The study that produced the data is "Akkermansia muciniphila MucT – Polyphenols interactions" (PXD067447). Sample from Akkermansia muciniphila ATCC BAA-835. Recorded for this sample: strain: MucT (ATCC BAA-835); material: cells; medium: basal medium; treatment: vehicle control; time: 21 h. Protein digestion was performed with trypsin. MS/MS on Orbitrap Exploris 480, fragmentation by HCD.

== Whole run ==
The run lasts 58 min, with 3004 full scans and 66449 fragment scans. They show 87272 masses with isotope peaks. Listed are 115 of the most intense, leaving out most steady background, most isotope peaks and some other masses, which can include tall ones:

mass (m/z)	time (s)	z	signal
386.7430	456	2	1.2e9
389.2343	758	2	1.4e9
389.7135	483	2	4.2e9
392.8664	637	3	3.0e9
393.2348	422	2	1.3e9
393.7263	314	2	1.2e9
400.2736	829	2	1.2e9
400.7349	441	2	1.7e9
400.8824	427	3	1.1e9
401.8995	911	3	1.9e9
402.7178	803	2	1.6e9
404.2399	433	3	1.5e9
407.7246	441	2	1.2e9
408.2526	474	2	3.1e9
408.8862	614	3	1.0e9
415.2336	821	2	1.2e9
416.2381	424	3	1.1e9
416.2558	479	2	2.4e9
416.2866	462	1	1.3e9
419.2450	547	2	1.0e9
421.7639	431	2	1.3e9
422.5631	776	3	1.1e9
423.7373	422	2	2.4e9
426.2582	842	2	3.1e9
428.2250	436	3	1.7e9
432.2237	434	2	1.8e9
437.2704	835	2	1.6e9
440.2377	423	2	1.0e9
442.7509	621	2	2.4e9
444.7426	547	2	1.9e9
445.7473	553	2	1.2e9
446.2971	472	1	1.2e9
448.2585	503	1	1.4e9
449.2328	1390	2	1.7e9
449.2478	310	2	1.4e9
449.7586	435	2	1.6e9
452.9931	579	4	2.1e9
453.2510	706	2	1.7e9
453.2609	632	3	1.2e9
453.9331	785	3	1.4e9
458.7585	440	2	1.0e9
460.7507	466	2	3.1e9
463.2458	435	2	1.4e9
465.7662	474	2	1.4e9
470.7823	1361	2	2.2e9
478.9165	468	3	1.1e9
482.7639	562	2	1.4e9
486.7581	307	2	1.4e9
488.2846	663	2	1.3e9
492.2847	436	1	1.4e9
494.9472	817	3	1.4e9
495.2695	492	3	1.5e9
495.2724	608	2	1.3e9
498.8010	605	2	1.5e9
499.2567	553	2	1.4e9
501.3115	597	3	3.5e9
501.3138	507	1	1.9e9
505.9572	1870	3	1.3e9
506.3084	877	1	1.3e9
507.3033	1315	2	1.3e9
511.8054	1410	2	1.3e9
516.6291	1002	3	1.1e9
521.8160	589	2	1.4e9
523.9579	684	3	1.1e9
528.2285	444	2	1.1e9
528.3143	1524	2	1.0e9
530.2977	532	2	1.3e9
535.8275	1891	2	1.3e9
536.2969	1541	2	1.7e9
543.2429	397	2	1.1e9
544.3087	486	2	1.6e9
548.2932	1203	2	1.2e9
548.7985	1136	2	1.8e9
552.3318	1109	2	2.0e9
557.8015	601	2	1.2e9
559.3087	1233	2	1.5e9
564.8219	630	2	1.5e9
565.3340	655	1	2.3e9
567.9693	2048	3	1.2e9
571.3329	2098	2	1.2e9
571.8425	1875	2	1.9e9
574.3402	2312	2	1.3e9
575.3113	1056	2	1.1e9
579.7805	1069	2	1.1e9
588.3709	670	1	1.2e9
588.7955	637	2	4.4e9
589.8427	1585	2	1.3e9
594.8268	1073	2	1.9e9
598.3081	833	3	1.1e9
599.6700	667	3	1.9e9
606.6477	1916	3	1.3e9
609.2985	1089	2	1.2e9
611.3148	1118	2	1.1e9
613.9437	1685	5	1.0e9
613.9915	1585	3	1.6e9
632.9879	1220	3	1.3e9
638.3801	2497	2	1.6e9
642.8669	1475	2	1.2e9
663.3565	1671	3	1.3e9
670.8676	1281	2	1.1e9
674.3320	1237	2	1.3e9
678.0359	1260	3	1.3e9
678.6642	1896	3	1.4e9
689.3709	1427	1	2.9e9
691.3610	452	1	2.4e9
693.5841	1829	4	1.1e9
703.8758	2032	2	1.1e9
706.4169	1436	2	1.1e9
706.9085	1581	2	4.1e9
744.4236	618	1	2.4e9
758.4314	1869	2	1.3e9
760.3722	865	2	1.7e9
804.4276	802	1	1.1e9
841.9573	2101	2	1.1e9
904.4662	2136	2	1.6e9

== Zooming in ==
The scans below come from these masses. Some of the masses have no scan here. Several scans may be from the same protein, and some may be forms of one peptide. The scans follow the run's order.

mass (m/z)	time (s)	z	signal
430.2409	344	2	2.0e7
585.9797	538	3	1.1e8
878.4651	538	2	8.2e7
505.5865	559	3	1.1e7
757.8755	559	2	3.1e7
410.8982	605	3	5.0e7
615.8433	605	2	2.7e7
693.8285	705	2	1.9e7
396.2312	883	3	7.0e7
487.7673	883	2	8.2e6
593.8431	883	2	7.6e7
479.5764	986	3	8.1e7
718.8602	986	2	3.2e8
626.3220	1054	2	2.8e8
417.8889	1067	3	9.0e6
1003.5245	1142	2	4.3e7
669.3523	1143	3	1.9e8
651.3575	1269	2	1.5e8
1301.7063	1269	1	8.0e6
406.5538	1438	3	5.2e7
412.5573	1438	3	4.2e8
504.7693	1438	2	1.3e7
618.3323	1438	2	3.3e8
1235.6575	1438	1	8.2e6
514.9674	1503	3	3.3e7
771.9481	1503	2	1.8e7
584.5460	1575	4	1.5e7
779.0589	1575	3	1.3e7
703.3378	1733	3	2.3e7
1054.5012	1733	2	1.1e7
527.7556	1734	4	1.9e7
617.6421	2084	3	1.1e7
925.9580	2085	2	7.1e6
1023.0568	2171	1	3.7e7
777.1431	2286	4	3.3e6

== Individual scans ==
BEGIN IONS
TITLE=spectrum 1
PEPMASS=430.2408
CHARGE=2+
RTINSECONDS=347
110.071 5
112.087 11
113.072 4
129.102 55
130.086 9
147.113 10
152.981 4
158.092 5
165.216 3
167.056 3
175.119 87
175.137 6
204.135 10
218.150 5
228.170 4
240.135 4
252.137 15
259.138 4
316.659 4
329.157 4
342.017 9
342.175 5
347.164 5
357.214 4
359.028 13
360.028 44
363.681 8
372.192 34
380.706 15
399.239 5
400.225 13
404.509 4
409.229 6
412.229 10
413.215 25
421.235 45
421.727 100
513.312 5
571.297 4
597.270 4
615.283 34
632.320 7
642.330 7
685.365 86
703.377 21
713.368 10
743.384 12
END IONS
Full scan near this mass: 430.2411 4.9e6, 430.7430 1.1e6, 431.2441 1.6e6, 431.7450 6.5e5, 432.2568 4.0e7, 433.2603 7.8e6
What it could be:
1. VKERGDR, 0.80
2. anything else, 0.20
Marked peaks: immonium R-NH3 = 112.087 | y1-NH3 = 158.092 | y1 = 175.119 | b2 = 228.170 | y4 2+ = 252.137 | y5 2+ = 316.659 | y3-H2O = 329.157 | y3 = 347.164 | b3 = 357.214 | y6-NH3 2+ = 372.192 | y6 2+ = 380.706 | parent-H2O 2+ = 421.235 | parent-NH3 2+ = 421.727 | b4 = 513.312 | y5-NH3 = 615.283 | y5 = 632.320 | b6 = 685.365 | y6-NH3 = 743.384

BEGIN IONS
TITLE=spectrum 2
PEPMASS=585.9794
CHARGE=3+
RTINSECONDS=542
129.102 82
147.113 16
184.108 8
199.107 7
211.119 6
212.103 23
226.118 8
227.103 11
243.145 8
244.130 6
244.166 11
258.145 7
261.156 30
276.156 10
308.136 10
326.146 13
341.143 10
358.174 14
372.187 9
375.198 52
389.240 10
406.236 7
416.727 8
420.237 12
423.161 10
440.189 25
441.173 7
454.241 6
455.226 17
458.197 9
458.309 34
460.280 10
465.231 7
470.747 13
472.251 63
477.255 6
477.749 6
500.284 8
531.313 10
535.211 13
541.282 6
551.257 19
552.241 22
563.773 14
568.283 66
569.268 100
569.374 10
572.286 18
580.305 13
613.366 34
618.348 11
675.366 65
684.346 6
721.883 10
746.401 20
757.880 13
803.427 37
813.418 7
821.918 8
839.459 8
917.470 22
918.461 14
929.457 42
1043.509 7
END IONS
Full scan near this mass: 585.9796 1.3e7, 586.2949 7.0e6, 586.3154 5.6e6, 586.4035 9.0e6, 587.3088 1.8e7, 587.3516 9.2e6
What it could be:
1. LKKQDPENGAGSAALEK, 0.99
Marked peaks: y1-H2O = 129.102 | y1 = 147.113 | y2-H2O = 258.145 | y2 = 276.156 | int(QDP) = 341.143 | int(KQD) = 372.187 | y3 = 389.240 | b7 2+ = 420.237 | y4 = 460.280 | b8 2+ = 477.255 | int(KKQD) = 500.284 | y5 = 531.313 | b10 2+ = 541.282 | y12-NH3 2+ = 563.773 | y12 2+ = 572.286 | parent-NH3 3+ = 580.305 | b5 = 613.366 | y6 = 618.348 | y7 = 675.366 | b14 2+ = 684.346 | y8 = 746.401 | y15 2+ = 757.880 | y9 = 803.427 | y16-NH3 2+ = 813.418 | y16 2+ = 821.918 | b7 = 839.459 | y10 = 917.470

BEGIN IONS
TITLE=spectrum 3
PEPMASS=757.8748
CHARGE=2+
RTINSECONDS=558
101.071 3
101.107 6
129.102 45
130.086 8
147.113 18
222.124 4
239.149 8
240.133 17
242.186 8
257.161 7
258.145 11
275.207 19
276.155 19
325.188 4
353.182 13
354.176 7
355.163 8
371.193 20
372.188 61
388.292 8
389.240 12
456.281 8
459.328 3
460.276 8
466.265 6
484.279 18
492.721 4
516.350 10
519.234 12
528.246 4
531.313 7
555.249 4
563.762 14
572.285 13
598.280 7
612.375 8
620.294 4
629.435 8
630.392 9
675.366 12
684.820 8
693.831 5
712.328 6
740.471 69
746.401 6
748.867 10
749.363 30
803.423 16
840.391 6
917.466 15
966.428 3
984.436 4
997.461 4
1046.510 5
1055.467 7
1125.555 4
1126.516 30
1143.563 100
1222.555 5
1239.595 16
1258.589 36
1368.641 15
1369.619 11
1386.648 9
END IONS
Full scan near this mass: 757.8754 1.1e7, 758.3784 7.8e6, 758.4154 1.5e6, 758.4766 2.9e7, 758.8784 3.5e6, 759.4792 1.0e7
Compared with scan 2, the neutral mass is about 241.18 Da lighter. Recurring here: that scan's y3, y4, y5, y7, y8, y9, y10 and y12 2+. Moved by the same mass, divided by the ion's charge: that scan's b5 to 372.188 (b3 here), b7 to 598.280 (b5 here), b14 2+ to 563.762 (b12 2+ here).
What it could be:
1. KQDPENGAGSAALEK, 0.99
Marked peaks: immonium Q = 101.071 | a1 = 101.107 | y1-H2O = 129.102 | y1-NH3 = 130.086 | y1 = 147.113 | b2-H2O = 239.149 | b2-NH3 = 240.133 | b2 = 257.161 | y2-H2O = 258.145 | y2 = 276.155 | b3-H2O = 354.176 | b3-NH3 = 355.163 | b3 = 372.188 | y3 = 389.240 | y4 = 460.276 | b10 2+ = 492.721 | b11-H2O 2+ = 519.234 | b11 2+ = 528.246 | y5 = 531.313 | b12-NH3 2+ = 555.249 | b12 2+ = 563.762 | y12 2+ = 572.285 | b5 = 598.280 | b13 2+ = 620.294 | y7 = 675.366 | b14 2+ = 684.820 | y14 2+ = 693.831 | b6 = 712.328 | y8 = 746.401 | parent-H2O 2+ = 748.867 | parent-NH3 2+ = 749.363 | y9 = 803.423 | b8 = 840.391 | y10 = 917.466 | b10-H2O = 966.428 | b10 = 984.436 | y11 = 1046.510 | b11 = 1055.467 | y12-H2O = 1125.555 | b12 = 1126.516 | y12 = 1143.563 | b13-NH3 = 1222.555 | b13 = 1239.595 | y13 = 1258.589 | b14 = 1368.641 | y14-NH3 = 1369.619 | y14 = 1386.648

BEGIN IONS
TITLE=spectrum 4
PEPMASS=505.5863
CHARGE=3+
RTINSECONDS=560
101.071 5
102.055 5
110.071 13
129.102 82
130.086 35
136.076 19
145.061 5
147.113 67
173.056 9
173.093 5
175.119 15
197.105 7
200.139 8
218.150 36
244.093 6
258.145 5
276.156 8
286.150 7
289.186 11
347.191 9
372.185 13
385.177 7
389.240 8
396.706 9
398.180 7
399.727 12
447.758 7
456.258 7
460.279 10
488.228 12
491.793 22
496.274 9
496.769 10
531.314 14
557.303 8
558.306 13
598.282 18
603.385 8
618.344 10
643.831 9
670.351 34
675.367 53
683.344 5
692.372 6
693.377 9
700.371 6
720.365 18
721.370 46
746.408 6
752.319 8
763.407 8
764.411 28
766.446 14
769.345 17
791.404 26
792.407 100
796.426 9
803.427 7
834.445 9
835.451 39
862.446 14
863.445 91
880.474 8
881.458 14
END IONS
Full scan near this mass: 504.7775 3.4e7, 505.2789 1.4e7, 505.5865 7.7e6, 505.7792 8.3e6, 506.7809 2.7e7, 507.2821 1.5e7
Same neutral mass as scan 3, at another charge and at about the same time. Recurring here: scan 3's y1, y2, y3, y4, y5, y7, y8 and y9.
What it could be:
1. KQDPENGAGSAALEK, 0.99
Marked peaks: immonium Q = 101.071 | immonium E = 102.055 | y1-H2O = 129.102 | y1-NH3 = 130.086 | y1 = 147.113 | y2-H2O = 258.145 | y2 = 276.156 | b3 = 372.185 | b7 2+ = 385.177 | y3 = 389.240 | y4 = 460.279 | y5 = 531.314 | b5 = 598.282 | y6 = 618.344 | y7 = 675.367 | y8 = 746.408 | b7-NH3 = 752.319 | b7 = 769.345 | y9 = 803.427
Another precursor seems to contribute: GRIETYAAK, charge 2, m/z 504.78; its peaks: y2 = 218.150 | y3 = 289.186 | b4 = 456.258 | b5 = 557.303 | b6 = 720.365 | b7 = 791.404 | b8 = 862.446

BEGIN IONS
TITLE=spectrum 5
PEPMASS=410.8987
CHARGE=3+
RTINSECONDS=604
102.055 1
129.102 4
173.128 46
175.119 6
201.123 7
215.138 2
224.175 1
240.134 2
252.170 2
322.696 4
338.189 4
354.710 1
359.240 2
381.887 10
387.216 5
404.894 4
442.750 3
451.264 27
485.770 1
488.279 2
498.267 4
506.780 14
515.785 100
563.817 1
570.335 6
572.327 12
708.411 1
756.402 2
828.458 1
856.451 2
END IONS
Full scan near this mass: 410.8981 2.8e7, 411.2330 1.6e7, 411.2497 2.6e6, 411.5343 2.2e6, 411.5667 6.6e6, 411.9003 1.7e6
What it could be:
1. SLEKEREALR, 0.99
Marked peaks: immonium E = 102.055 | a2 = 173.128 | y1 = 175.119 | b2 = 201.123 | y5 2+ = 322.696 | y3 = 359.240 | y9 3+ = 381.887 | y6 2+ = 387.216 | parent-H2O 3+ = 404.894 | y7-NH3 2+ = 442.750 | y7 2+ = 451.264 | y4 = 488.279 | y8-H2O 2+ = 506.780 | y8 2+ = 515.785 | y9-NH3 2+ = 563.817 | y9 2+ = 572.327 | y6-NH3 = 756.402

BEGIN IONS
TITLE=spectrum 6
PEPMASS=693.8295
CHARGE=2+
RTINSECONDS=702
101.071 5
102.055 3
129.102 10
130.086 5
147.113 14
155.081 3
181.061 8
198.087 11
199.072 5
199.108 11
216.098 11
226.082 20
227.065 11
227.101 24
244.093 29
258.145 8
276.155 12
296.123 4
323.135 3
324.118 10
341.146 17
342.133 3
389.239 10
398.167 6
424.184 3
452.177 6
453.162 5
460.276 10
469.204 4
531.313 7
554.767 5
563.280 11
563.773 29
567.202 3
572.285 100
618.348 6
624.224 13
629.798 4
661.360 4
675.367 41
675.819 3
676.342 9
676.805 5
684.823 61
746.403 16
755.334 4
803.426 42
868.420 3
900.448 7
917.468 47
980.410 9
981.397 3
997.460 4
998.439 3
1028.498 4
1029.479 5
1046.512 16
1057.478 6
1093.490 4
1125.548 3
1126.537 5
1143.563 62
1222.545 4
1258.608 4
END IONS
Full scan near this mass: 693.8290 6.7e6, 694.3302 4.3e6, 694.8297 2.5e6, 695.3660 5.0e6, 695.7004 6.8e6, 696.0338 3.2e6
Against scan 3, this peptide measures about 128.09 Da lighter. The peaks in common include that scan's y5, y7, y8, y9, y10, y11, y12 and y12 2+. Moved by the same mass, divided by the ion's charge: scan 3's b3 to 244.093 (b2 here), y14 2+ to 629.798 (y13 2+ here).
What it could be:
1. QDPENGAGSAALEK, 0.99
Marked peaks: a1 = 101.071 | immonium E = 102.055 | y1-H2O = 129.102 | y1-NH3 = 130.086 | y1 = 147.113 | int(PE-CO) = 199.108 | a2 = 216.098 | b2-H2O = 226.082 | b2-NH3 = 227.065 | int(PE) = 227.101 | b2 = 244.093 | y2-H2O = 258.145 | y2 = 276.155 | b3-H2O = 323.135 | b3-NH3 = 324.118 | b3 = 341.146 | int(DPE) = 342.133 | y3 = 389.239 | int(PENG) = 398.167 | b4-H2O = 452.177 | b4-NH3 = 453.162 | y4 = 460.276 | int(PENGA) = 469.204 | y5 = 531.313 | y12-H2O 2+ = 563.280 | y12-NH3 2+ = 563.773 | b5-NH3 = 567.202 | y12 2+ = 572.285 | y6 = 618.348 | b6-NH3 = 624.224 | y13 2+ = 629.798 | y7 = 675.367 | parent-H2O 2+ = 684.823 | y8 = 746.403 | y9 = 803.426 | y10-NH3 = 900.448 | y10 = 917.468 | b11-H2O = 980.410 | b11-NH3 = 981.397 | y11-H2O = 1028.498 | y11-NH3 = 1029.479 | y11 = 1046.512 | b12-H2O = 1093.490 | y12-H2O = 1125.548 | y12-NH3 = 1126.537 | y12 = 1143.563

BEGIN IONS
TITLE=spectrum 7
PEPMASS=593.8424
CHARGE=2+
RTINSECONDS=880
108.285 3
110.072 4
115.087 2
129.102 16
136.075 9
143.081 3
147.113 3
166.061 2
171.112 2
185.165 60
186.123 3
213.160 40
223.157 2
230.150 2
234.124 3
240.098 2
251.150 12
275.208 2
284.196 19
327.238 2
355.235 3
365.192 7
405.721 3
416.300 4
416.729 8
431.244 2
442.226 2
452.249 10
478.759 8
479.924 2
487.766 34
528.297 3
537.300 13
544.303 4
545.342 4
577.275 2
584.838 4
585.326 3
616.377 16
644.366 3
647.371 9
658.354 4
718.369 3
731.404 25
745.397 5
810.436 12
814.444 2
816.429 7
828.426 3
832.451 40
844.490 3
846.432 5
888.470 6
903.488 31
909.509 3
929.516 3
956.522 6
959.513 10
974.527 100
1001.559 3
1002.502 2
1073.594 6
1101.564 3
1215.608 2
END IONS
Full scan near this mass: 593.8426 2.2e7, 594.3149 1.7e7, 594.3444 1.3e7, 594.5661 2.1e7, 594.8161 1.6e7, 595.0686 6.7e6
What it could be:
1. LVAATDAERLK, 0.99
Marked peaks: int(AA-CO) = 115.087 | y1-H2O = 129.102 | int(AA) = 143.081 | y1 = 147.113 | int(VA) = 171.112 | a2 = 185.165 | b2 = 213.160 | b3 = 284.196 | a4 = 327.238 | b4 = 355.235 | y3 = 416.300 | y7 2+ = 416.729 | y8 2+ = 452.249 | y9-H2O 2+ = 478.759 | y9 2+ = 487.766 | y10-H2O 2+ = 528.297 | y10 2+ = 537.300 | y4 = 545.342 | parent-H2O 2+ = 584.838 | parent-NH3 2+ = 585.326 | y5 = 616.377 | y6 = 731.404 | y7-H2O = 814.444 | y7 = 832.451 | y8 = 903.488 | y9-H2O = 956.522 | y9 = 974.527 | y10 = 1073.594
Another precursor seems to contribute: LHNPDYGKKPSEVVYGDVTKK, charge 4, m/z 594.31; its peaks: b2 = 251.150 | y2 = 275.208 | b3 = 365.192 | b5 = 577.275 | y6 = 647.371 | y7 = 810.436 | y8 = 909.509

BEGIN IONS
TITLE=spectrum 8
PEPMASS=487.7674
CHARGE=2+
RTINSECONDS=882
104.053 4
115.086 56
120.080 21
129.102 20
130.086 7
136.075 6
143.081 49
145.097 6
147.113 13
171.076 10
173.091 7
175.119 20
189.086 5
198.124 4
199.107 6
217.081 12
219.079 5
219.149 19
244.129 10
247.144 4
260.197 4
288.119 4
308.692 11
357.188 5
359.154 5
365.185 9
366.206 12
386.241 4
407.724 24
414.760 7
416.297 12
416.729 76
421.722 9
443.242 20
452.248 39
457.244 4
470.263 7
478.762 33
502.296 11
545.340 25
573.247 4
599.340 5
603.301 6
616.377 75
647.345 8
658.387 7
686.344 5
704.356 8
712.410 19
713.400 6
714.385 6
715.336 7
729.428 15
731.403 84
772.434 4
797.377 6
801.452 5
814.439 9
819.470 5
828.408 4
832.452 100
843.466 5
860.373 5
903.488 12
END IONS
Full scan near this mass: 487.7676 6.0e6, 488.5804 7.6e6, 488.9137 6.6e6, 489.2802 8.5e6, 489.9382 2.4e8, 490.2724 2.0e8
Relative to scan 7, this peptide measures about 212.15 Da lighter. The two peak together, so the shorter may have broken off the longer in the ion source. Shared peaks include scan 7's y3, y4, y5, y6, y7, y7 2+, y8 and y8 2+. Shifted by that mass: that scan's b4 to 143.081 (b2 here).
What it could be:
1. AATDAERLK, 0.99
Marked peaks: a2 = 115.086 | y1-H2O = 129.102 | y1-NH3 = 130.086 | b2 = 143.081 | int(AT-CO) = 145.097 | y1 = 147.113 | int(AT) = 173.091 | int(TD-CO) = 189.086 | int(TD) = 217.081 | b3 = 244.129 | y2 = 260.197 | int(ATD) = 288.119 | y5 2+ = 308.692 | int(AER) = 357.188 | b4 = 359.154 | y6 2+ = 366.206 | y7-H2O 2+ = 407.724 | y3 = 416.297 | y7 2+ = 416.729 | y8-H2O 2+ = 443.242 | y8 2+ = 452.248 | parent-H2O 2+ = 478.762 | y4 = 545.340 | y5 = 616.377 | y6-H2O = 713.400 | b7 = 715.336 | y6 = 731.403 | y7-H2O = 814.439 | y7 = 832.452 | y8 = 903.488

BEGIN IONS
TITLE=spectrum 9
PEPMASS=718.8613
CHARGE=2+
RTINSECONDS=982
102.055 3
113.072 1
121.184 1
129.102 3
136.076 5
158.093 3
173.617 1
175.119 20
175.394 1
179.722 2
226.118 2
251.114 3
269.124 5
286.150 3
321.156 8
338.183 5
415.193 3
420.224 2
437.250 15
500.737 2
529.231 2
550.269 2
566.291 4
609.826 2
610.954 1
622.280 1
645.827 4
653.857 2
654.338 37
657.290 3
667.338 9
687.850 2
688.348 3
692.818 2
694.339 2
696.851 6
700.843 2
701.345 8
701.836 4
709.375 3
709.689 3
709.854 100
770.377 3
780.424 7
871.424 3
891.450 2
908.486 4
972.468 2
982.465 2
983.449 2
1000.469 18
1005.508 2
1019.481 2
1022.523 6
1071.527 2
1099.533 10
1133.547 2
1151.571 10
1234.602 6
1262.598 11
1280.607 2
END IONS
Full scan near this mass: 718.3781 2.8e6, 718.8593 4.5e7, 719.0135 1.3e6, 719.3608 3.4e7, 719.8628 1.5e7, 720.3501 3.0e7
What it could be:
1. ERENQLTEVYR, 0.99
Marked peaks: a1 = 102.055 | immonium Y = 136.076 | y1-NH3 = 158.093 | y1 = 175.119 | b2-NH3 = 269.124 | b2 = 286.150 | y2-NH3 = 321.156 | y2 = 338.183 | b3 = 415.193 | y3-NH3 = 420.224 | y3 = 437.250 | b8 2+ = 500.737 | b4 = 529.231 | b9 2+ = 550.269 | y4 = 566.291 | y10-NH3 2+ = 645.827 | y10 2+ = 654.338 | b5 = 657.290 | y5 = 667.338 | parent-H2O 2+ = 709.854 | b6 = 770.377 | y6 = 780.424 | b7 = 871.424 | y7-NH3 = 891.450 | y7 = 908.486 | a8 = 972.468 | b8-H2O = 982.465 | b8-NH3 = 983.449 | b8 = 1000.469 | y8-NH3 = 1005.508 | y8 = 1022.523 | b9 = 1099.533 | y9-H2O = 1133.547 | y9 = 1151.571 | a10 = 1234.602 | b10 = 1262.598

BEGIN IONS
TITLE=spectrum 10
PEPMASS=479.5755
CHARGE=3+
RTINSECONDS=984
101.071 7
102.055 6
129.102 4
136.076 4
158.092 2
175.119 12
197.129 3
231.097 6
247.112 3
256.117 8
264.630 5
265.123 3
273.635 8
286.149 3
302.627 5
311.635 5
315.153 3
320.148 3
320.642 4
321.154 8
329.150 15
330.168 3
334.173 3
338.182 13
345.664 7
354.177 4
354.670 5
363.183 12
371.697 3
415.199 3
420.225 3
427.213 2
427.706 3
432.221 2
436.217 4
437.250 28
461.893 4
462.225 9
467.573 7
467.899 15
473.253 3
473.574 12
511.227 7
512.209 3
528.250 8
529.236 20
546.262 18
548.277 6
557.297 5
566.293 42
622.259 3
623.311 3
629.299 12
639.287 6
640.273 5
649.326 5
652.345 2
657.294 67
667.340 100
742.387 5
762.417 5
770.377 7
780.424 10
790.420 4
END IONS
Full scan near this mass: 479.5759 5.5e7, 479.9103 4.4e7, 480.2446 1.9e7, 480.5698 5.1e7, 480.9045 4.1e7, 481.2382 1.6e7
Same neutral mass as scan 9, at another charge and at about the same time. Recurring here: scan 9's b5, b6, y1, y2, y3, y4, y5 and y6.
What it could be:
1. ERENQLTEVYR, 0.99
Marked peaks: immonium Q = 101.071 | a1 = 102.055 | immonium Y = 136.076 | y1-NH3 = 158.092 | y1 = 175.119 | int(TE) = 231.097 | b4-H2O 2+ = 256.117 | b4 2+ = 265.123 | b2 = 286.149 | b5-H2O 2+ = 320.148 | y2-NH3 = 321.154 | b5 2+ = 329.150 | int(TEV) = 330.168 | y5 2+ = 334.173 | y2 = 338.182 | y3-NH3 = 420.225 | b7-H2O 2+ = 427.213 | b7-NH3 2+ = 427.706 | b7 2+ = 436.217 | y3 = 437.250 | parent-H2O 3+ = 473.574 | b4-H2O = 511.227 | b4-NH3 = 512.209 | int(RENQ) = 528.250 | b4 = 529.236 | y4-H2O = 548.277 | y4 = 566.293 | a5 = 629.299 | b5-H2O = 639.287 | b5-NH3 = 640.273 | y5-H2O = 649.326 | b5 = 657.294 | y5 = 667.340 | a6 = 742.387 | y6-H2O = 762.417 | b6 = 770.377 | y6 = 780.424

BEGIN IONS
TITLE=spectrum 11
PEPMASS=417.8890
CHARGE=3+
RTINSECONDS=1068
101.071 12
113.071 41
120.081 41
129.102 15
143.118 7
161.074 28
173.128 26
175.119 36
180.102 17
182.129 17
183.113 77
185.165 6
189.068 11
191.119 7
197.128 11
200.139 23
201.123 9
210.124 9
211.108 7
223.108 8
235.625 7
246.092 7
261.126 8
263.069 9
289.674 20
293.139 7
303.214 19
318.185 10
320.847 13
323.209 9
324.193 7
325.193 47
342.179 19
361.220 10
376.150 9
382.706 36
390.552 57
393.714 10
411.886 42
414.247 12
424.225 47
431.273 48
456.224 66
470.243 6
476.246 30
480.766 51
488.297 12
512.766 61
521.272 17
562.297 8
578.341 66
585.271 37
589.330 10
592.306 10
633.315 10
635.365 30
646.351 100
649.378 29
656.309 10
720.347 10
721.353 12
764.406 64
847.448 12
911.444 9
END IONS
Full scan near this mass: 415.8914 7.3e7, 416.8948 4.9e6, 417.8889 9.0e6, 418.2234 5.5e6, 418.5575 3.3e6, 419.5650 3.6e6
What it could be:
1. QVLM[Oxidation]DAFQKR, 0.99
Marked peaks: a1 = 101.071 | immonium F = 120.081 | y1 = 175.119 | a2 = 200.139 | b2-H2O = 210.124 | b2-NH3 = 211.108 | int(LM[Oxidation]) = 261.126 | int(M[Oxidation]D) = 263.069 | y4 2+ = 289.674 | y2 = 303.214 | b3-H2O = 323.209 | b3-NH3 = 324.193 | y5 2+ = 325.193 | y8 3+ = 342.179 | int(LM[Oxidation]D) = 376.150 | y6 2+ = 382.706 | parent-H2O 3+ = 411.886 | y3-NH3 = 414.247 | y7-CH4SO 2+ = 424.225 | y3 = 431.273 | y7 2+ = 456.224 | b4-H2O = 470.243 | y8-CH4SO 2+ = 480.766 | y8 2+ = 512.766 | y9 2+ = 562.297 | y4 = 578.341 | b5-H2O = 585.271 | y5 = 649.378 | b6-H2O = 656.309 | y6 = 764.406 | y7-CH4SO = 847.448 | y7 = 911.444

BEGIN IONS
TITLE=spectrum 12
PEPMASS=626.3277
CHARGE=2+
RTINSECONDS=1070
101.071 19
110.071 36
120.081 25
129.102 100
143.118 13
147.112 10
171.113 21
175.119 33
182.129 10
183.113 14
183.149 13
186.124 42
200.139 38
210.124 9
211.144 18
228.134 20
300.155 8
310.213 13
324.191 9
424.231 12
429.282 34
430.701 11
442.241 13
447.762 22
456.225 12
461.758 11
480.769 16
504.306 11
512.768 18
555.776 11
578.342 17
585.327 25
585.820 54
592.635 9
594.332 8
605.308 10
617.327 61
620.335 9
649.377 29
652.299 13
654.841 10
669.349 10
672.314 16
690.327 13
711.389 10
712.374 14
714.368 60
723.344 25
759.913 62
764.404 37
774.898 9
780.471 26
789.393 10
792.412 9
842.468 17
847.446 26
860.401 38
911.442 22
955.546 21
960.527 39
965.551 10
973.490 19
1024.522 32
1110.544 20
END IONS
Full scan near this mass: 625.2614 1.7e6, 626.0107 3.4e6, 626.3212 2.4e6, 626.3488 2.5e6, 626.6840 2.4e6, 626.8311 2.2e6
The same neutral mass as scan 11, at another charge and at about the same time. Recurring here: scan 11's y1, y4, y5, y6, y7, y7 2+ and y8 2+.
What it could be:
1. QVLM[Oxidation]DAFQKR, 0.99
Marked peaks: a1 = 101.071 | immonium F = 120.081 | y1 = 175.119 | a2 = 200.139 | b2-H2O = 210.124 | b2 = 228.134 | b3-NH3 = 324.191 | y7 2+ = 456.225 | y8-CH4SO 2+ = 480.769 | y8 2+ = 512.768 | y4 = 578.342 | parent-CH4SO 2+ = 594.332 | parent-H2O 2+ = 617.327 | y5 = 649.377 | y6 = 764.404 | y7-CH4SO = 847.446 | y7 = 911.442 | y8-CH4SO = 960.527 | y8 = 1024.522
Another precursor seems to contribute: KNNTMTVQFVDEQGQPIKHSAK, charge 4, m/z 625.82; its peaks: y1 = 147.112 | y4 = 442.241 | b6 = 690.327 | y7 = 780.471 | b7 = 789.393 | y9 = 965.551

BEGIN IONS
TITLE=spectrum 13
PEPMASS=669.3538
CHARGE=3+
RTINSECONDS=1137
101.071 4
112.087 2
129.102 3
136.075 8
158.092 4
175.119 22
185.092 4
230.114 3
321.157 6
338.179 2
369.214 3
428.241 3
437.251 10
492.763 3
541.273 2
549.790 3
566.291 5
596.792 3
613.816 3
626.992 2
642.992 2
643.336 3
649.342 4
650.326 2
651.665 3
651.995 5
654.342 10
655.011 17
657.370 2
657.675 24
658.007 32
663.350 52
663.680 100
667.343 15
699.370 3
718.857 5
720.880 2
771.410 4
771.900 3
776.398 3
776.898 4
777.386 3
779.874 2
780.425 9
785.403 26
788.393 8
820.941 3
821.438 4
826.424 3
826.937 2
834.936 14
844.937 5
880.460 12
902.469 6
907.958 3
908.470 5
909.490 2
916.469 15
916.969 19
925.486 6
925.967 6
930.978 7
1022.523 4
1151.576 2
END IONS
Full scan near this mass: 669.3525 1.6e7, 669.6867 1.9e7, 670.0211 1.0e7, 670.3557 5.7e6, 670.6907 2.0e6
Against scan 9, this peptide measures about 569.33 Da heavier. Shared peaks include that scan's y3, y4, y5, y6, y7, y8, y9 and y10 2+. Moved by the same mass, divided by the ion's charge: scan 9's b8 2+ to 785.403 (b13 2+ here), b9 2+ to 834.936 (b14 2+ here).
What it could be:
1. QTAIRERENQLTEVYR, 0.99
Marked peaks: a1 = 101.071 | immonium R-NH3 = 112.087 | immonium Y = 136.075 | y1-NH3 = 158.092 | y1 = 175.119 | b2 = 230.114 | y2-NH3 = 321.157 | y2 = 338.179 | b7 2+ = 428.241 | y3 = 437.251 | b8 2+ = 492.763 | b9-NH3 2+ = 541.273 | b9 2+ = 549.790 | y4 = 566.291 | b10 2+ = 613.816 | y5-H2O = 649.342 | y5-NH3 = 650.326 | y10 2+ = 654.342 | parent-H2O 3+ = 663.350 | parent-NH3 3+ = 663.680 | y5 = 667.343 | b6 = 699.370 | y11 2+ = 718.857 | b12 2+ = 720.880 | b13-H2O 2+ = 776.398 | b13-NH3 2+ = 776.898 | y6 = 780.425 | b13 2+ = 785.403 | y12-NH3 2+ = 788.393 | b14-NH3 2+ = 826.424 | b14 2+ = 834.936 | y13-NH3 2+ = 844.937 | y14-NH3 2+ = 880.460 | b15-NH3 2+ = 907.958 | y7 = 908.470 | b15 2+ = 916.469 | b15 2+ isotope = 916.969 | y15-NH3 2+ = 930.978 | y8 = 1022.523 | y9 = 1151.576

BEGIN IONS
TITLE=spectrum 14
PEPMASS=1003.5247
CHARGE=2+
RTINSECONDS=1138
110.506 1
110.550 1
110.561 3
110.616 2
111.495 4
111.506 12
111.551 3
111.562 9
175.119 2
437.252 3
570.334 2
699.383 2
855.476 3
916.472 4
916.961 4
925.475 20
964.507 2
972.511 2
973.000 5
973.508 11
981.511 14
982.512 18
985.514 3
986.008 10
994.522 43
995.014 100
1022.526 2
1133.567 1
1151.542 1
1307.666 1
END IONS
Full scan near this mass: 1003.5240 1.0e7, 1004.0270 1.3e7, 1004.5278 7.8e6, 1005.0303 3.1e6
The same neutral mass as scan 13, in a different charge state and at about the same time. Recurring here: scan 13's b6, b15 2+, y1, y3 and y8.
What it could be:
1. QTAIRERENQLTEVYR, 0.90
Marked peaks: y1 = 175.119 | y3 = 437.252 | b5 = 570.334 | b6 = 699.383 | b7 = 855.476 | b15 2+ = 916.472 | parent-H2O 2+ = 994.522 | parent-NH3 2+ = 995.014 | y8 = 1022.526 | y9-H2O = 1133.567 | y10 = 1307.666

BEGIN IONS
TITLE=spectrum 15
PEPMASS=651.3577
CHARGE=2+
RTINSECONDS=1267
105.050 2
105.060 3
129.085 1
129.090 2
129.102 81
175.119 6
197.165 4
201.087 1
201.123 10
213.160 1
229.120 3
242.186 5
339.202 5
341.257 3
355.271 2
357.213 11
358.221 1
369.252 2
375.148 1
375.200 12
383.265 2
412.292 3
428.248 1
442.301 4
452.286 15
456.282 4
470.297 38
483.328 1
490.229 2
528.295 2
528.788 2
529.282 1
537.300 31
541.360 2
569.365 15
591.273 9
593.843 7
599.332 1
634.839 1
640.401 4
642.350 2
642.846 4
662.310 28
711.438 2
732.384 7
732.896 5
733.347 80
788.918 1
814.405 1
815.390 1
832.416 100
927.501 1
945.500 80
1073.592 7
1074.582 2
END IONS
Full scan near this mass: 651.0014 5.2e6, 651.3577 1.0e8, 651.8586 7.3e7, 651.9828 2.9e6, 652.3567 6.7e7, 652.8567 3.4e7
What it could be:
1. DLKLVAATDAER, 0.99
Marked peaks: y1 = 175.119 | int(AE) = 201.087 | a2 = 201.123 | int(LV) = 213.160 | b2 = 229.120 | int(LK) = 242.186 | b3-H2O = 339.202 | int(KLV) = 341.257 | int(LKL) = 355.271 | b3 = 357.213 | y3 = 375.200 | int(KLVA) = 412.292 | a4 = 442.301 | b4-H2O = 452.286 | b4 = 470.297 | y4 = 490.229 | y10-H2O 2+ = 528.295 | y10-NH3 2+ = 528.788 | y10 2+ = 537.300 | b5 = 569.365 | y5 = 591.273 | y11 2+ = 593.843 | b6 = 640.401 | parent-H2O 2+ = 642.350 | parent-NH3 2+ = 642.846 | y6 = 662.310 | b7 = 711.438 | y7 = 733.347 | y8-H2O = 814.405 | y8-NH3 = 815.390 | y8 = 832.416 | y9 = 945.500 | y10 = 1073.592

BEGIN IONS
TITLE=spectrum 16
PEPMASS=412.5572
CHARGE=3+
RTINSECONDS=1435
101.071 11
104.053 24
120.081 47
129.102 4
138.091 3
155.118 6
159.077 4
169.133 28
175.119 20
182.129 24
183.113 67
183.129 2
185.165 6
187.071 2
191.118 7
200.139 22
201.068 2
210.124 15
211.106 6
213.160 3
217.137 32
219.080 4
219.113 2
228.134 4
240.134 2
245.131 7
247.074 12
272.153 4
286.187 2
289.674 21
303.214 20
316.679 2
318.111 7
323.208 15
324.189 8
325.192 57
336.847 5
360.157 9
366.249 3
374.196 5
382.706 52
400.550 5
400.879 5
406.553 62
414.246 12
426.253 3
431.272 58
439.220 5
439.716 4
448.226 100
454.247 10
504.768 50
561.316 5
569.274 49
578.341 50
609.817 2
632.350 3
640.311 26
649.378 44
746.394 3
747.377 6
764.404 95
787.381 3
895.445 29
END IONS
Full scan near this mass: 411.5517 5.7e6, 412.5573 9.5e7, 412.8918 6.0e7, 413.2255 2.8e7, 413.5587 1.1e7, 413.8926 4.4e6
Against scan 12, this peptide measures about 15.99 Da lighter. Recurring here: scan 12's b2, y1, y4, y5 and y6. Moved by the same mass, divided by the ion's charge: that scan's y7 to 895.445, y7 2+ to 448.226, y8 2+ to 504.768.
What it could be:
1. QVLMDAFQKR, 0.99
Marked peaks: a1 = 101.071 | immonium M = 104.053 | immonium F = 120.081 | int(DA-CO) = 159.077 | y1 = 175.119 | int(VL-CO) = 185.165 | int(DA) = 187.071 | int(AF-CO) = 191.118 | a2 = 200.139 | b2-H2O = 210.124 | b2-NH3 = 211.106 | int(VL) = 213.160 | int(LM-CO) = 217.137 | int(MD-CO) = 219.080 | int(AF) = 219.113 | b2 = 228.134 | int(LM) = 245.131 | int(MD) = 247.074 | y2-NH3 = 286.187 | y4 2+ = 289.674 | y2 = 303.214 | y5-NH3 2+ = 316.679 | int(MDA) = 318.111 | b3-H2O = 323.208 | b3-NH3 = 324.189 | y5 2+ = 325.192 | y8 3+ = 336.847 | int(LMD) = 360.157 | y6-NH3 2+ = 374.196 | y6 2+ = 382.706 | parent-H2O 3+ = 406.553 | y3-NH3 = 414.246 | y3 = 431.272 | y7-H2O 2+ = 439.220 | y7-NH3 2+ = 439.716 | y7 2+ = 448.226 | b4-H2O = 454.247 | y8 2+ = 504.768 | y4-NH3 = 561.316 | b5-H2O = 569.274 | y4 = 578.341 | y5-NH3 = 632.350 | b6-H2O = 640.311 | y5 = 649.378 | y6-H2O = 746.394 | y6-NH3 = 747.377 | y6 = 764.404 | b7-H2O = 787.381 | y7 = 895.445

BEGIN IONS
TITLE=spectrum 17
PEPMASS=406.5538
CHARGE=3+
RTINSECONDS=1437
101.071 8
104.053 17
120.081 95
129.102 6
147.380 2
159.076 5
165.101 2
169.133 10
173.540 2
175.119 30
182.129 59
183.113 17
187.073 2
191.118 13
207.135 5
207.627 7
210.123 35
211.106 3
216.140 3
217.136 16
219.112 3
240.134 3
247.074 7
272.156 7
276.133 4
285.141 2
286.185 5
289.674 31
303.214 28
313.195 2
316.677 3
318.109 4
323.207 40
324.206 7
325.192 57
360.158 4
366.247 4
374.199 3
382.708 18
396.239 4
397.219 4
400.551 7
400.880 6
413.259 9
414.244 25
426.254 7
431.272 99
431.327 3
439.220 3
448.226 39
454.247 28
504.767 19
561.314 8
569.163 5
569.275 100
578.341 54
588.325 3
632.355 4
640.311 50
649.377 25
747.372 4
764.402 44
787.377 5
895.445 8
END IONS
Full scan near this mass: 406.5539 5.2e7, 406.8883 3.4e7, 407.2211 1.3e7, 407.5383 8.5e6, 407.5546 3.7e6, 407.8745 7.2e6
What it could be: unidentified

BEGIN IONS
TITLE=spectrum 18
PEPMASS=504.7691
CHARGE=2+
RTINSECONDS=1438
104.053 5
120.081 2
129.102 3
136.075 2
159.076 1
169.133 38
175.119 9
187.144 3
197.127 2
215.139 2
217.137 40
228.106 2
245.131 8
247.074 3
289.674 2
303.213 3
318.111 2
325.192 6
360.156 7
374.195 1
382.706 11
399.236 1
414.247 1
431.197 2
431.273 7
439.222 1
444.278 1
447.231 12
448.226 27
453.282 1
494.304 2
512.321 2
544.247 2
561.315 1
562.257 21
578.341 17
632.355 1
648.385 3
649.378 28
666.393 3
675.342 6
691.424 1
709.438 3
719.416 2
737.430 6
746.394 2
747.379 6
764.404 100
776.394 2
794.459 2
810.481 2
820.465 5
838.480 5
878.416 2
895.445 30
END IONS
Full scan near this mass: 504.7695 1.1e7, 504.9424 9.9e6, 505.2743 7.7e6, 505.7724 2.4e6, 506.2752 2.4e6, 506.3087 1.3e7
Compared with scan 16, the neutral mass is about 227.13 Da lighter. The two peak together, so the shorter may have broken off the longer in the ion source. Shared peaks include that scan's y4, y4 2+, y5, y5 2+, y6, y6 2+, y7 and y7 2+.
What it could be:
1. LMDAFQKR, 0.99
Marked peaks: immonium M = 104.053 | immonium F = 120.081 | y1 = 175.119 | a2 = 217.137 | b2 = 245.131 | int(MD) = 247.074 | y4 2+ = 289.674 | y2 = 303.213 | int(MDA) = 318.111 | y5 2+ = 325.192 | b3 = 360.156 | y6-NH3 2+ = 374.195 | y6 2+ = 382.706 | y3-NH3 = 414.247 | b4 = 431.197 | y3 = 431.273 | y7-H2O 2+ = 439.222 | y7 2+ = 448.226 | y4-NH3 = 561.315 | y4 = 578.341 | y5-NH3 = 632.355 | y5 = 649.378 | y6-H2O = 746.394 | y6-NH3 = 747.379 | y6 = 764.404 | y7-NH3 = 878.416 | y7 = 895.445

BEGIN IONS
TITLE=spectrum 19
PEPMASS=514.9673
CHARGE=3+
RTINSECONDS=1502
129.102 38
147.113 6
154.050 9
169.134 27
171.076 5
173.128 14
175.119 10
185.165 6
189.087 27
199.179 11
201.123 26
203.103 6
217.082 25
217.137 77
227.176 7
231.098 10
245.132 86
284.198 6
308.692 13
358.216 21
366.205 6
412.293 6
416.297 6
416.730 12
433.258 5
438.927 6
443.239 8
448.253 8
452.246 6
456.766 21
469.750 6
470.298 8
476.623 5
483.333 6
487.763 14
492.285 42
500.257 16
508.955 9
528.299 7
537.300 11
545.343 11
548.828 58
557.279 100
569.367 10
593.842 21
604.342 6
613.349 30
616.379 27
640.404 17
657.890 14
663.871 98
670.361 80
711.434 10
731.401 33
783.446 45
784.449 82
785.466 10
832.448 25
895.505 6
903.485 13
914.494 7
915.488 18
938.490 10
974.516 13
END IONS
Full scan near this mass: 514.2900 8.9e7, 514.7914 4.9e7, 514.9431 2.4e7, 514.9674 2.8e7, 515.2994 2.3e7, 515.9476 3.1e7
Compared with scan 15, this peptide measures about 241.18 Da heavier. Shared peaks include that scan's b4, b5, b6 and b7. Shifted by that mass: that scan's y1 to 416.297 (y3 here), y3 to 616.379 (y5 here), y4 to 731.401 (y6 here), y5 to 832.448 (y7 here), y6 to 903.485 (y8 here).
What it could be:
1. DLKLVAATDAERLK, 0.99
Marked peaks: y1-H2O = 129.102 | y1 = 147.113 | a2 = 201.123 | int(LVA) = 284.198 | y5 2+ = 308.692 | y6 2+ = 366.205 | int(KLVA) = 412.293 | y3 = 416.297 | y7 2+ = 416.730 | y12 3+ = 438.927 | y8-H2O 2+ = 443.239 | y8 2+ = 452.246 | b4 = 470.298 | y13 3+ = 476.623 | y9 2+ = 487.763 | parent-H2O 3+ = 508.955 | y10-H2O 2+ = 528.299 | y10 2+ = 537.300 | y4 = 545.343 | b5 = 569.367 | y11 2+ = 593.842 | y5 = 616.379 | b6 = 640.404 | y12 2+ = 657.890 | b7 = 711.434 | y6 = 731.401 | y7 = 832.448 | y8 = 903.485 | y9 = 974.516
Another precursor seems to contribute: IMILGGGPNR, charge 2, m/z 514.29; its peaks: y1 = 175.119 | b2 = 245.132 | b3 = 358.216 | y5 = 500.257 | y6 = 557.279 | y7 = 670.361 | y8 = 783.446

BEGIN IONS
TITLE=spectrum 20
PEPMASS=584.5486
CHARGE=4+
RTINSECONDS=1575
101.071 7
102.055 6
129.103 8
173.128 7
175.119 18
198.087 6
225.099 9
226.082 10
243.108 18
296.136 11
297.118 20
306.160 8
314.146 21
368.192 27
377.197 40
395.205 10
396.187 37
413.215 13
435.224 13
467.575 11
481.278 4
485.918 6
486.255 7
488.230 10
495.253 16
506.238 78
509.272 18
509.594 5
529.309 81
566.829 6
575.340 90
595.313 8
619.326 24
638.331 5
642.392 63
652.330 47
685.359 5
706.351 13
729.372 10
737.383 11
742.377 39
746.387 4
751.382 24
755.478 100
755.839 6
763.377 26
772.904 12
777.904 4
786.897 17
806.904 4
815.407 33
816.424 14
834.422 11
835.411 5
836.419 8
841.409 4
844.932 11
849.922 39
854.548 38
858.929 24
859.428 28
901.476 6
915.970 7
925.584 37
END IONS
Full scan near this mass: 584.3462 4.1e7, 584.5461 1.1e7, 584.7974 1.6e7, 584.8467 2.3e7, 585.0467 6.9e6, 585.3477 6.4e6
What it could be:
1. VKERGDRWFEPTAGSLEAMR, 0.99
Marked peaks: immonium E = 102.055 | y1 = 175.119 | y2 = 306.160 | y3 = 377.197 | b10 3+ = 435.224 | b11 3+ = 467.575 | y4-H2O = 488.230 | y4 = 506.238 | y5 = 619.326 | b10 2+ = 652.330 | b6 = 685.359 | y6 = 706.351 | b12-H2O 2+ = 742.377 | b12 2+ = 751.382 | y7 = 763.377 | b13-H2O 2+ = 777.904 | b13 2+ = 786.897 | b14-NH3 2+ = 806.904 | b14 2+ = 815.407 | y8 = 834.422 | b15-H2O 2+ = 849.922 | b15 2+ = 858.929 | b15 2+ isotope = 859.428

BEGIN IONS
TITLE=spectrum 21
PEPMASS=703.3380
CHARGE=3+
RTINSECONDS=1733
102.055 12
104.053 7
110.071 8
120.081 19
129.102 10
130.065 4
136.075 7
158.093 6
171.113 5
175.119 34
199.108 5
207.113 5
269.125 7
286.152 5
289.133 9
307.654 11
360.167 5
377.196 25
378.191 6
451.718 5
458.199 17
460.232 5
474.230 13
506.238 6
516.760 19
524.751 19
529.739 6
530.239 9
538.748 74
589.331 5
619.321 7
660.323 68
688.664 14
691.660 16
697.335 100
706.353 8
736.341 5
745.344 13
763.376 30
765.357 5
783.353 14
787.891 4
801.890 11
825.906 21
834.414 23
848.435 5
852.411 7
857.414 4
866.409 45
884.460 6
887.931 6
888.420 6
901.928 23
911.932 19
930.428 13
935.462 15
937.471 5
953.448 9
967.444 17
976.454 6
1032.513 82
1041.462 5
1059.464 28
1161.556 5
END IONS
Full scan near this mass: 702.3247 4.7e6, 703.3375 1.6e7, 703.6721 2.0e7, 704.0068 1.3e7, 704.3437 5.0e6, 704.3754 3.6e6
Against scan 20, the neutral mass is about 227.17 Da lighter. Recurring here: scan 20's y1, y3, y4, y5, y6, y7 and y8. Shifted by that mass, divided by the ion's charge: scan 20's b10 2+ to 538.748 (b8 2+ here), b15 2+ to 745.344 (b13 2+ here).
What it could be:
1. ERGDRWFEPTAGSLEAMR, 0.99
Marked peaks: a1 = 102.055 | immonium M = 104.053 | immonium F = 120.081 | y1-NH3 = 158.093 | int(PT-CO) = 171.113 | y1 = 175.119 | int(PT) = 199.108 | b2-NH3 = 269.125 | b2 = 286.152 | y2-NH3 = 289.133 | b5 2+ = 307.654 | y3-NH3 = 360.167 | y3 = 377.196 | b4 = 458.199 | b7 2+ = 474.230 | y4 = 506.238 | y10 2+ = 516.760 | b8-H2O 2+ = 529.739 | b8-NH3 2+ = 530.239 | b8 2+ = 538.748 | y5 = 619.321 | y17 3+ = 660.323 | parent-H2O 3+ = 697.335 | y6 = 706.353 | b13-H2O 2+ = 736.341 | b13 2+ = 745.344 | y7 = 763.376 | b6-NH3 = 783.353 | b14 2+ = 801.890 | y14 2+ = 825.906 | y8 = 834.414 | b15 2+ = 866.409 | b16 2+ = 901.928 | y16 2+ = 911.932 | b7-NH3 = 930.428 | y9 = 935.462 | b17 2+ = 967.444 | y10 = 1032.513 | b8-NH3 = 1059.464 | y11 = 1161.556

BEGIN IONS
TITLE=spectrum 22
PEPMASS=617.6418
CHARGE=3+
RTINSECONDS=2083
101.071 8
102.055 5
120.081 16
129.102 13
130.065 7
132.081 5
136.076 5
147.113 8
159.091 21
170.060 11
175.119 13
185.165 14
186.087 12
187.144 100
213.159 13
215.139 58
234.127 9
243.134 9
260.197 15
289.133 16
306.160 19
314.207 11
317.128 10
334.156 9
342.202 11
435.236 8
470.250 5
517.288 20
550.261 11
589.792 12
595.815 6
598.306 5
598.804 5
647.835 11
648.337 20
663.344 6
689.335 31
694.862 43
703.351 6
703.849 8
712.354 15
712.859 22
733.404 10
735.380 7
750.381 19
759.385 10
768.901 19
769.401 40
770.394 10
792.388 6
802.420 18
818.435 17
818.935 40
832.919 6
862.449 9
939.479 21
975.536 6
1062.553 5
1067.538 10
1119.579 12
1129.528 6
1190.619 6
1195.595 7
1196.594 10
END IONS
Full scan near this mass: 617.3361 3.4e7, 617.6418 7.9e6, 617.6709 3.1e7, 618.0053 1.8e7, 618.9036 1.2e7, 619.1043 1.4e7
What it could be:
1. WFEPTAGSLEAMRDLK, 0.99
Marked peaks: immonium E = 102.055 | immonium F = 120.081 | y1-H2O = 129.102 | y1 = 147.113 | immonium W = 159.091 | y2 = 260.197 | a2 = 306.160 | b2 = 334.156 | y11 2+ = 595.815 | y13 2+ = 694.862 | y6 = 733.404 | y14-H2O 2+ = 750.381 | y14 2+ = 759.385 | y15 2+ = 832.919 | y7 = 862.449 | y8 = 975.536 | y9 = 1062.553 | y10 = 1119.579 | y11 = 1190.619
Another precursor seems to contribute: TLVLEVQQHIGDGWVR, charge 3, m/z 617.34; its peaks: y1 = 175.119 | b2 = 215.139 | b3 = 314.207 | y4 = 517.288 | y6 = 689.335 | y7 = 802.420 | y8 = 939.479 | y9 = 1067.538 | y10 = 1195.595

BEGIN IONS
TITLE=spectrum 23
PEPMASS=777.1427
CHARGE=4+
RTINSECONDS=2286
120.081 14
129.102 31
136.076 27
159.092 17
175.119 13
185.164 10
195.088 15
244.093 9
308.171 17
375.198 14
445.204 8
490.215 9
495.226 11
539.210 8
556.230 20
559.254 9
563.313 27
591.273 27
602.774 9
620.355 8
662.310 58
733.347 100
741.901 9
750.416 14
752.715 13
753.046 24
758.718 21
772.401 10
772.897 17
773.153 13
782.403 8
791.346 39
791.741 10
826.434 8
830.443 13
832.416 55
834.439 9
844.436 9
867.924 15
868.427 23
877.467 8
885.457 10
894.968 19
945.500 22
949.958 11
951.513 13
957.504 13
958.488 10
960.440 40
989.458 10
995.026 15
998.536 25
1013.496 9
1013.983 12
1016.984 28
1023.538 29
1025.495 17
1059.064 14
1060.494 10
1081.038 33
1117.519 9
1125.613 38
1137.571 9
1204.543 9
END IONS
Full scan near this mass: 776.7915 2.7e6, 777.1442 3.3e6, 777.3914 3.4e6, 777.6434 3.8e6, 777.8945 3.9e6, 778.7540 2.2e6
Against scan 15, the neutral mass is about 1803.84 Da heavier. The peaks in common include scan 15's y1, y3, y5, y7, y8 and y9.
What it could be:
1. GDRWFEPTAGSLEAMRDLKLVAATDAER, 0.99
Marked peaks: immonium F = 120.081 | immonium W = 159.092 | y1 = 175.119 | y3 = 375.198 | b8 2+ = 495.226 | b10 2+ = 559.254 | y5 = 591.273 | b11 2+ = 602.774 | b5 = 662.310 | y7 = 733.347 | b20 3+ = 758.718 | y22 3+ = 772.401 | parent-NH3 4+ = 772.897 | parent-NH3 4+ isotope = 773.153 | b6 = 791.346 | b21 3+ = 791.741 | y15 2+ = 830.443 | y8 = 832.416 | y16 2+ = 894.968 | y9 = 945.500 | y17 2+ = 951.513 | b17 2+ = 960.440 | b8 = 989.458 | y18 2+ = 995.026 | b18 2+ = 1016.984 | y19 2+ = 1023.538 | y20 2+ = 1059.064 | b9 = 1060.494 | b19 2+ = 1081.038 | b10 = 1117.519 | b20 2+ = 1137.571 | b11 = 1204.543

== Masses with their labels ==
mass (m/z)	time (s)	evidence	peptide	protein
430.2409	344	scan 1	VKERGDR (uncertain)	Uncharacterized protein (B2UL22), if the peptide is right
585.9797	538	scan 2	LKKQDPENGAGSAALEK	Uncharacterized protein (B2UL22)
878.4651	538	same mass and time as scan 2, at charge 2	LKKQDPENGAGSAALEK	Uncharacterized protein (B2UL22)
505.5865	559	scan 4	KQDPENGAGSAALEK	Uncharacterized protein (B2UL22)
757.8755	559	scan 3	KQDPENGAGSAALEK	Uncharacterized protein (B2UL22)
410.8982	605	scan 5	SLEKEREALR	Uncharacterized protein (B2UL22)
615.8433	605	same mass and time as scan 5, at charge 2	SLEKEREALR	Uncharacterized protein (B2UL22)
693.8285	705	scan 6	QDPENGAGSAALEK	Uncharacterized protein (B2UL22)
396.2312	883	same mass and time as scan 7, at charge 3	LVAATDAERLK	Uncharacterized protein (B2UL22)
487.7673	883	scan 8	AATDAERLK	Uncharacterized protein (B2UL22)
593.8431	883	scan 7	LVAATDAERLK	Uncharacterized protein (B2UL22)
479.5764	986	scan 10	ERENQLTEVYR	Uncharacterized protein (B2UL22)
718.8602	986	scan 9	ERENQLTEVYR	Uncharacterized protein (B2UL22)
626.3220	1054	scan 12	QVLM[Oxidation]DAFQKR	Uncharacterized protein (B2UL22)
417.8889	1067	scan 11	QVLM[Oxidation]DAFQKR	Uncharacterized protein (B2UL22)
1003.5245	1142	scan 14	QTAIRERENQLTEVYR	Uncharacterized protein (B2UL22)
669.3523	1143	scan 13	QTAIRERENQLTEVYR	Uncharacterized protein (B2UL22)
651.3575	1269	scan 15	DLKLVAATDAER	Uncharacterized protein (B2UL22)
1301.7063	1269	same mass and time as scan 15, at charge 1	DLKLVAATDAER	Uncharacterized protein (B2UL22)
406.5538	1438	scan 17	unknown	-
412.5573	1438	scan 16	QVLMDAFQKR	Uncharacterized protein (B2UL22)
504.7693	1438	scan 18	LMDAFQKR	Uncharacterized protein (B2UL22)
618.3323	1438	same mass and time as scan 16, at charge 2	QVLMDAFQKR	Uncharacterized protein (B2UL22)
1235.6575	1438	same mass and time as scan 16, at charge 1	QVLMDAFQKR	Uncharacterized protein (B2UL22)
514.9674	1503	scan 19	DLKLVAATDAERLK	Uncharacterized protein (B2UL22)
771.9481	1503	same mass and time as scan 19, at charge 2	DLKLVAATDAERLK	Uncharacterized protein (B2UL22)
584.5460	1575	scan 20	VKERGDRWFEPTAGSLEAMR	Uncharacterized protein (B2UL22)
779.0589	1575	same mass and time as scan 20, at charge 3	VKERGDRWFEPTAGSLEAMR	Uncharacterized protein (B2UL22)
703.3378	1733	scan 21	ERGDRWFEPTAGSLEAMR	Uncharacterized protein (B2UL22)
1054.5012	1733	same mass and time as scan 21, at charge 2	ERGDRWFEPTAGSLEAMR	Uncharacterized protein (B2UL22)
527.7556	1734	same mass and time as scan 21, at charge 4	ERGDRWFEPTAGSLEAMR	Uncharacterized protein (B2UL22)
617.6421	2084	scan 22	WFEPTAGSLEAMRDLK	Uncharacterized protein (B2UL22)
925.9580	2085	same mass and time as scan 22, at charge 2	WFEPTAGSLEAMRDLK	Uncharacterized protein (B2UL22)
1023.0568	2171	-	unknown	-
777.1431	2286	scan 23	GDRWFEPTAGSLEAMRDLKLVAATDAER	Uncharacterized protein (B2UL22)

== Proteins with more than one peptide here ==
- Scans 2, 3, 4, 5, 6, 7, 8, 9, 10, 11, 12, 13, 14, 15, 16, 18, 19, 20, 21, 22 and 23: 16 peptides of Uncharacterized protein (Amuc_1473, B2UL22). These scans cover residues 222-231, 249-274 and 280-328 of its 408 residues. Scan 1 may belong here too.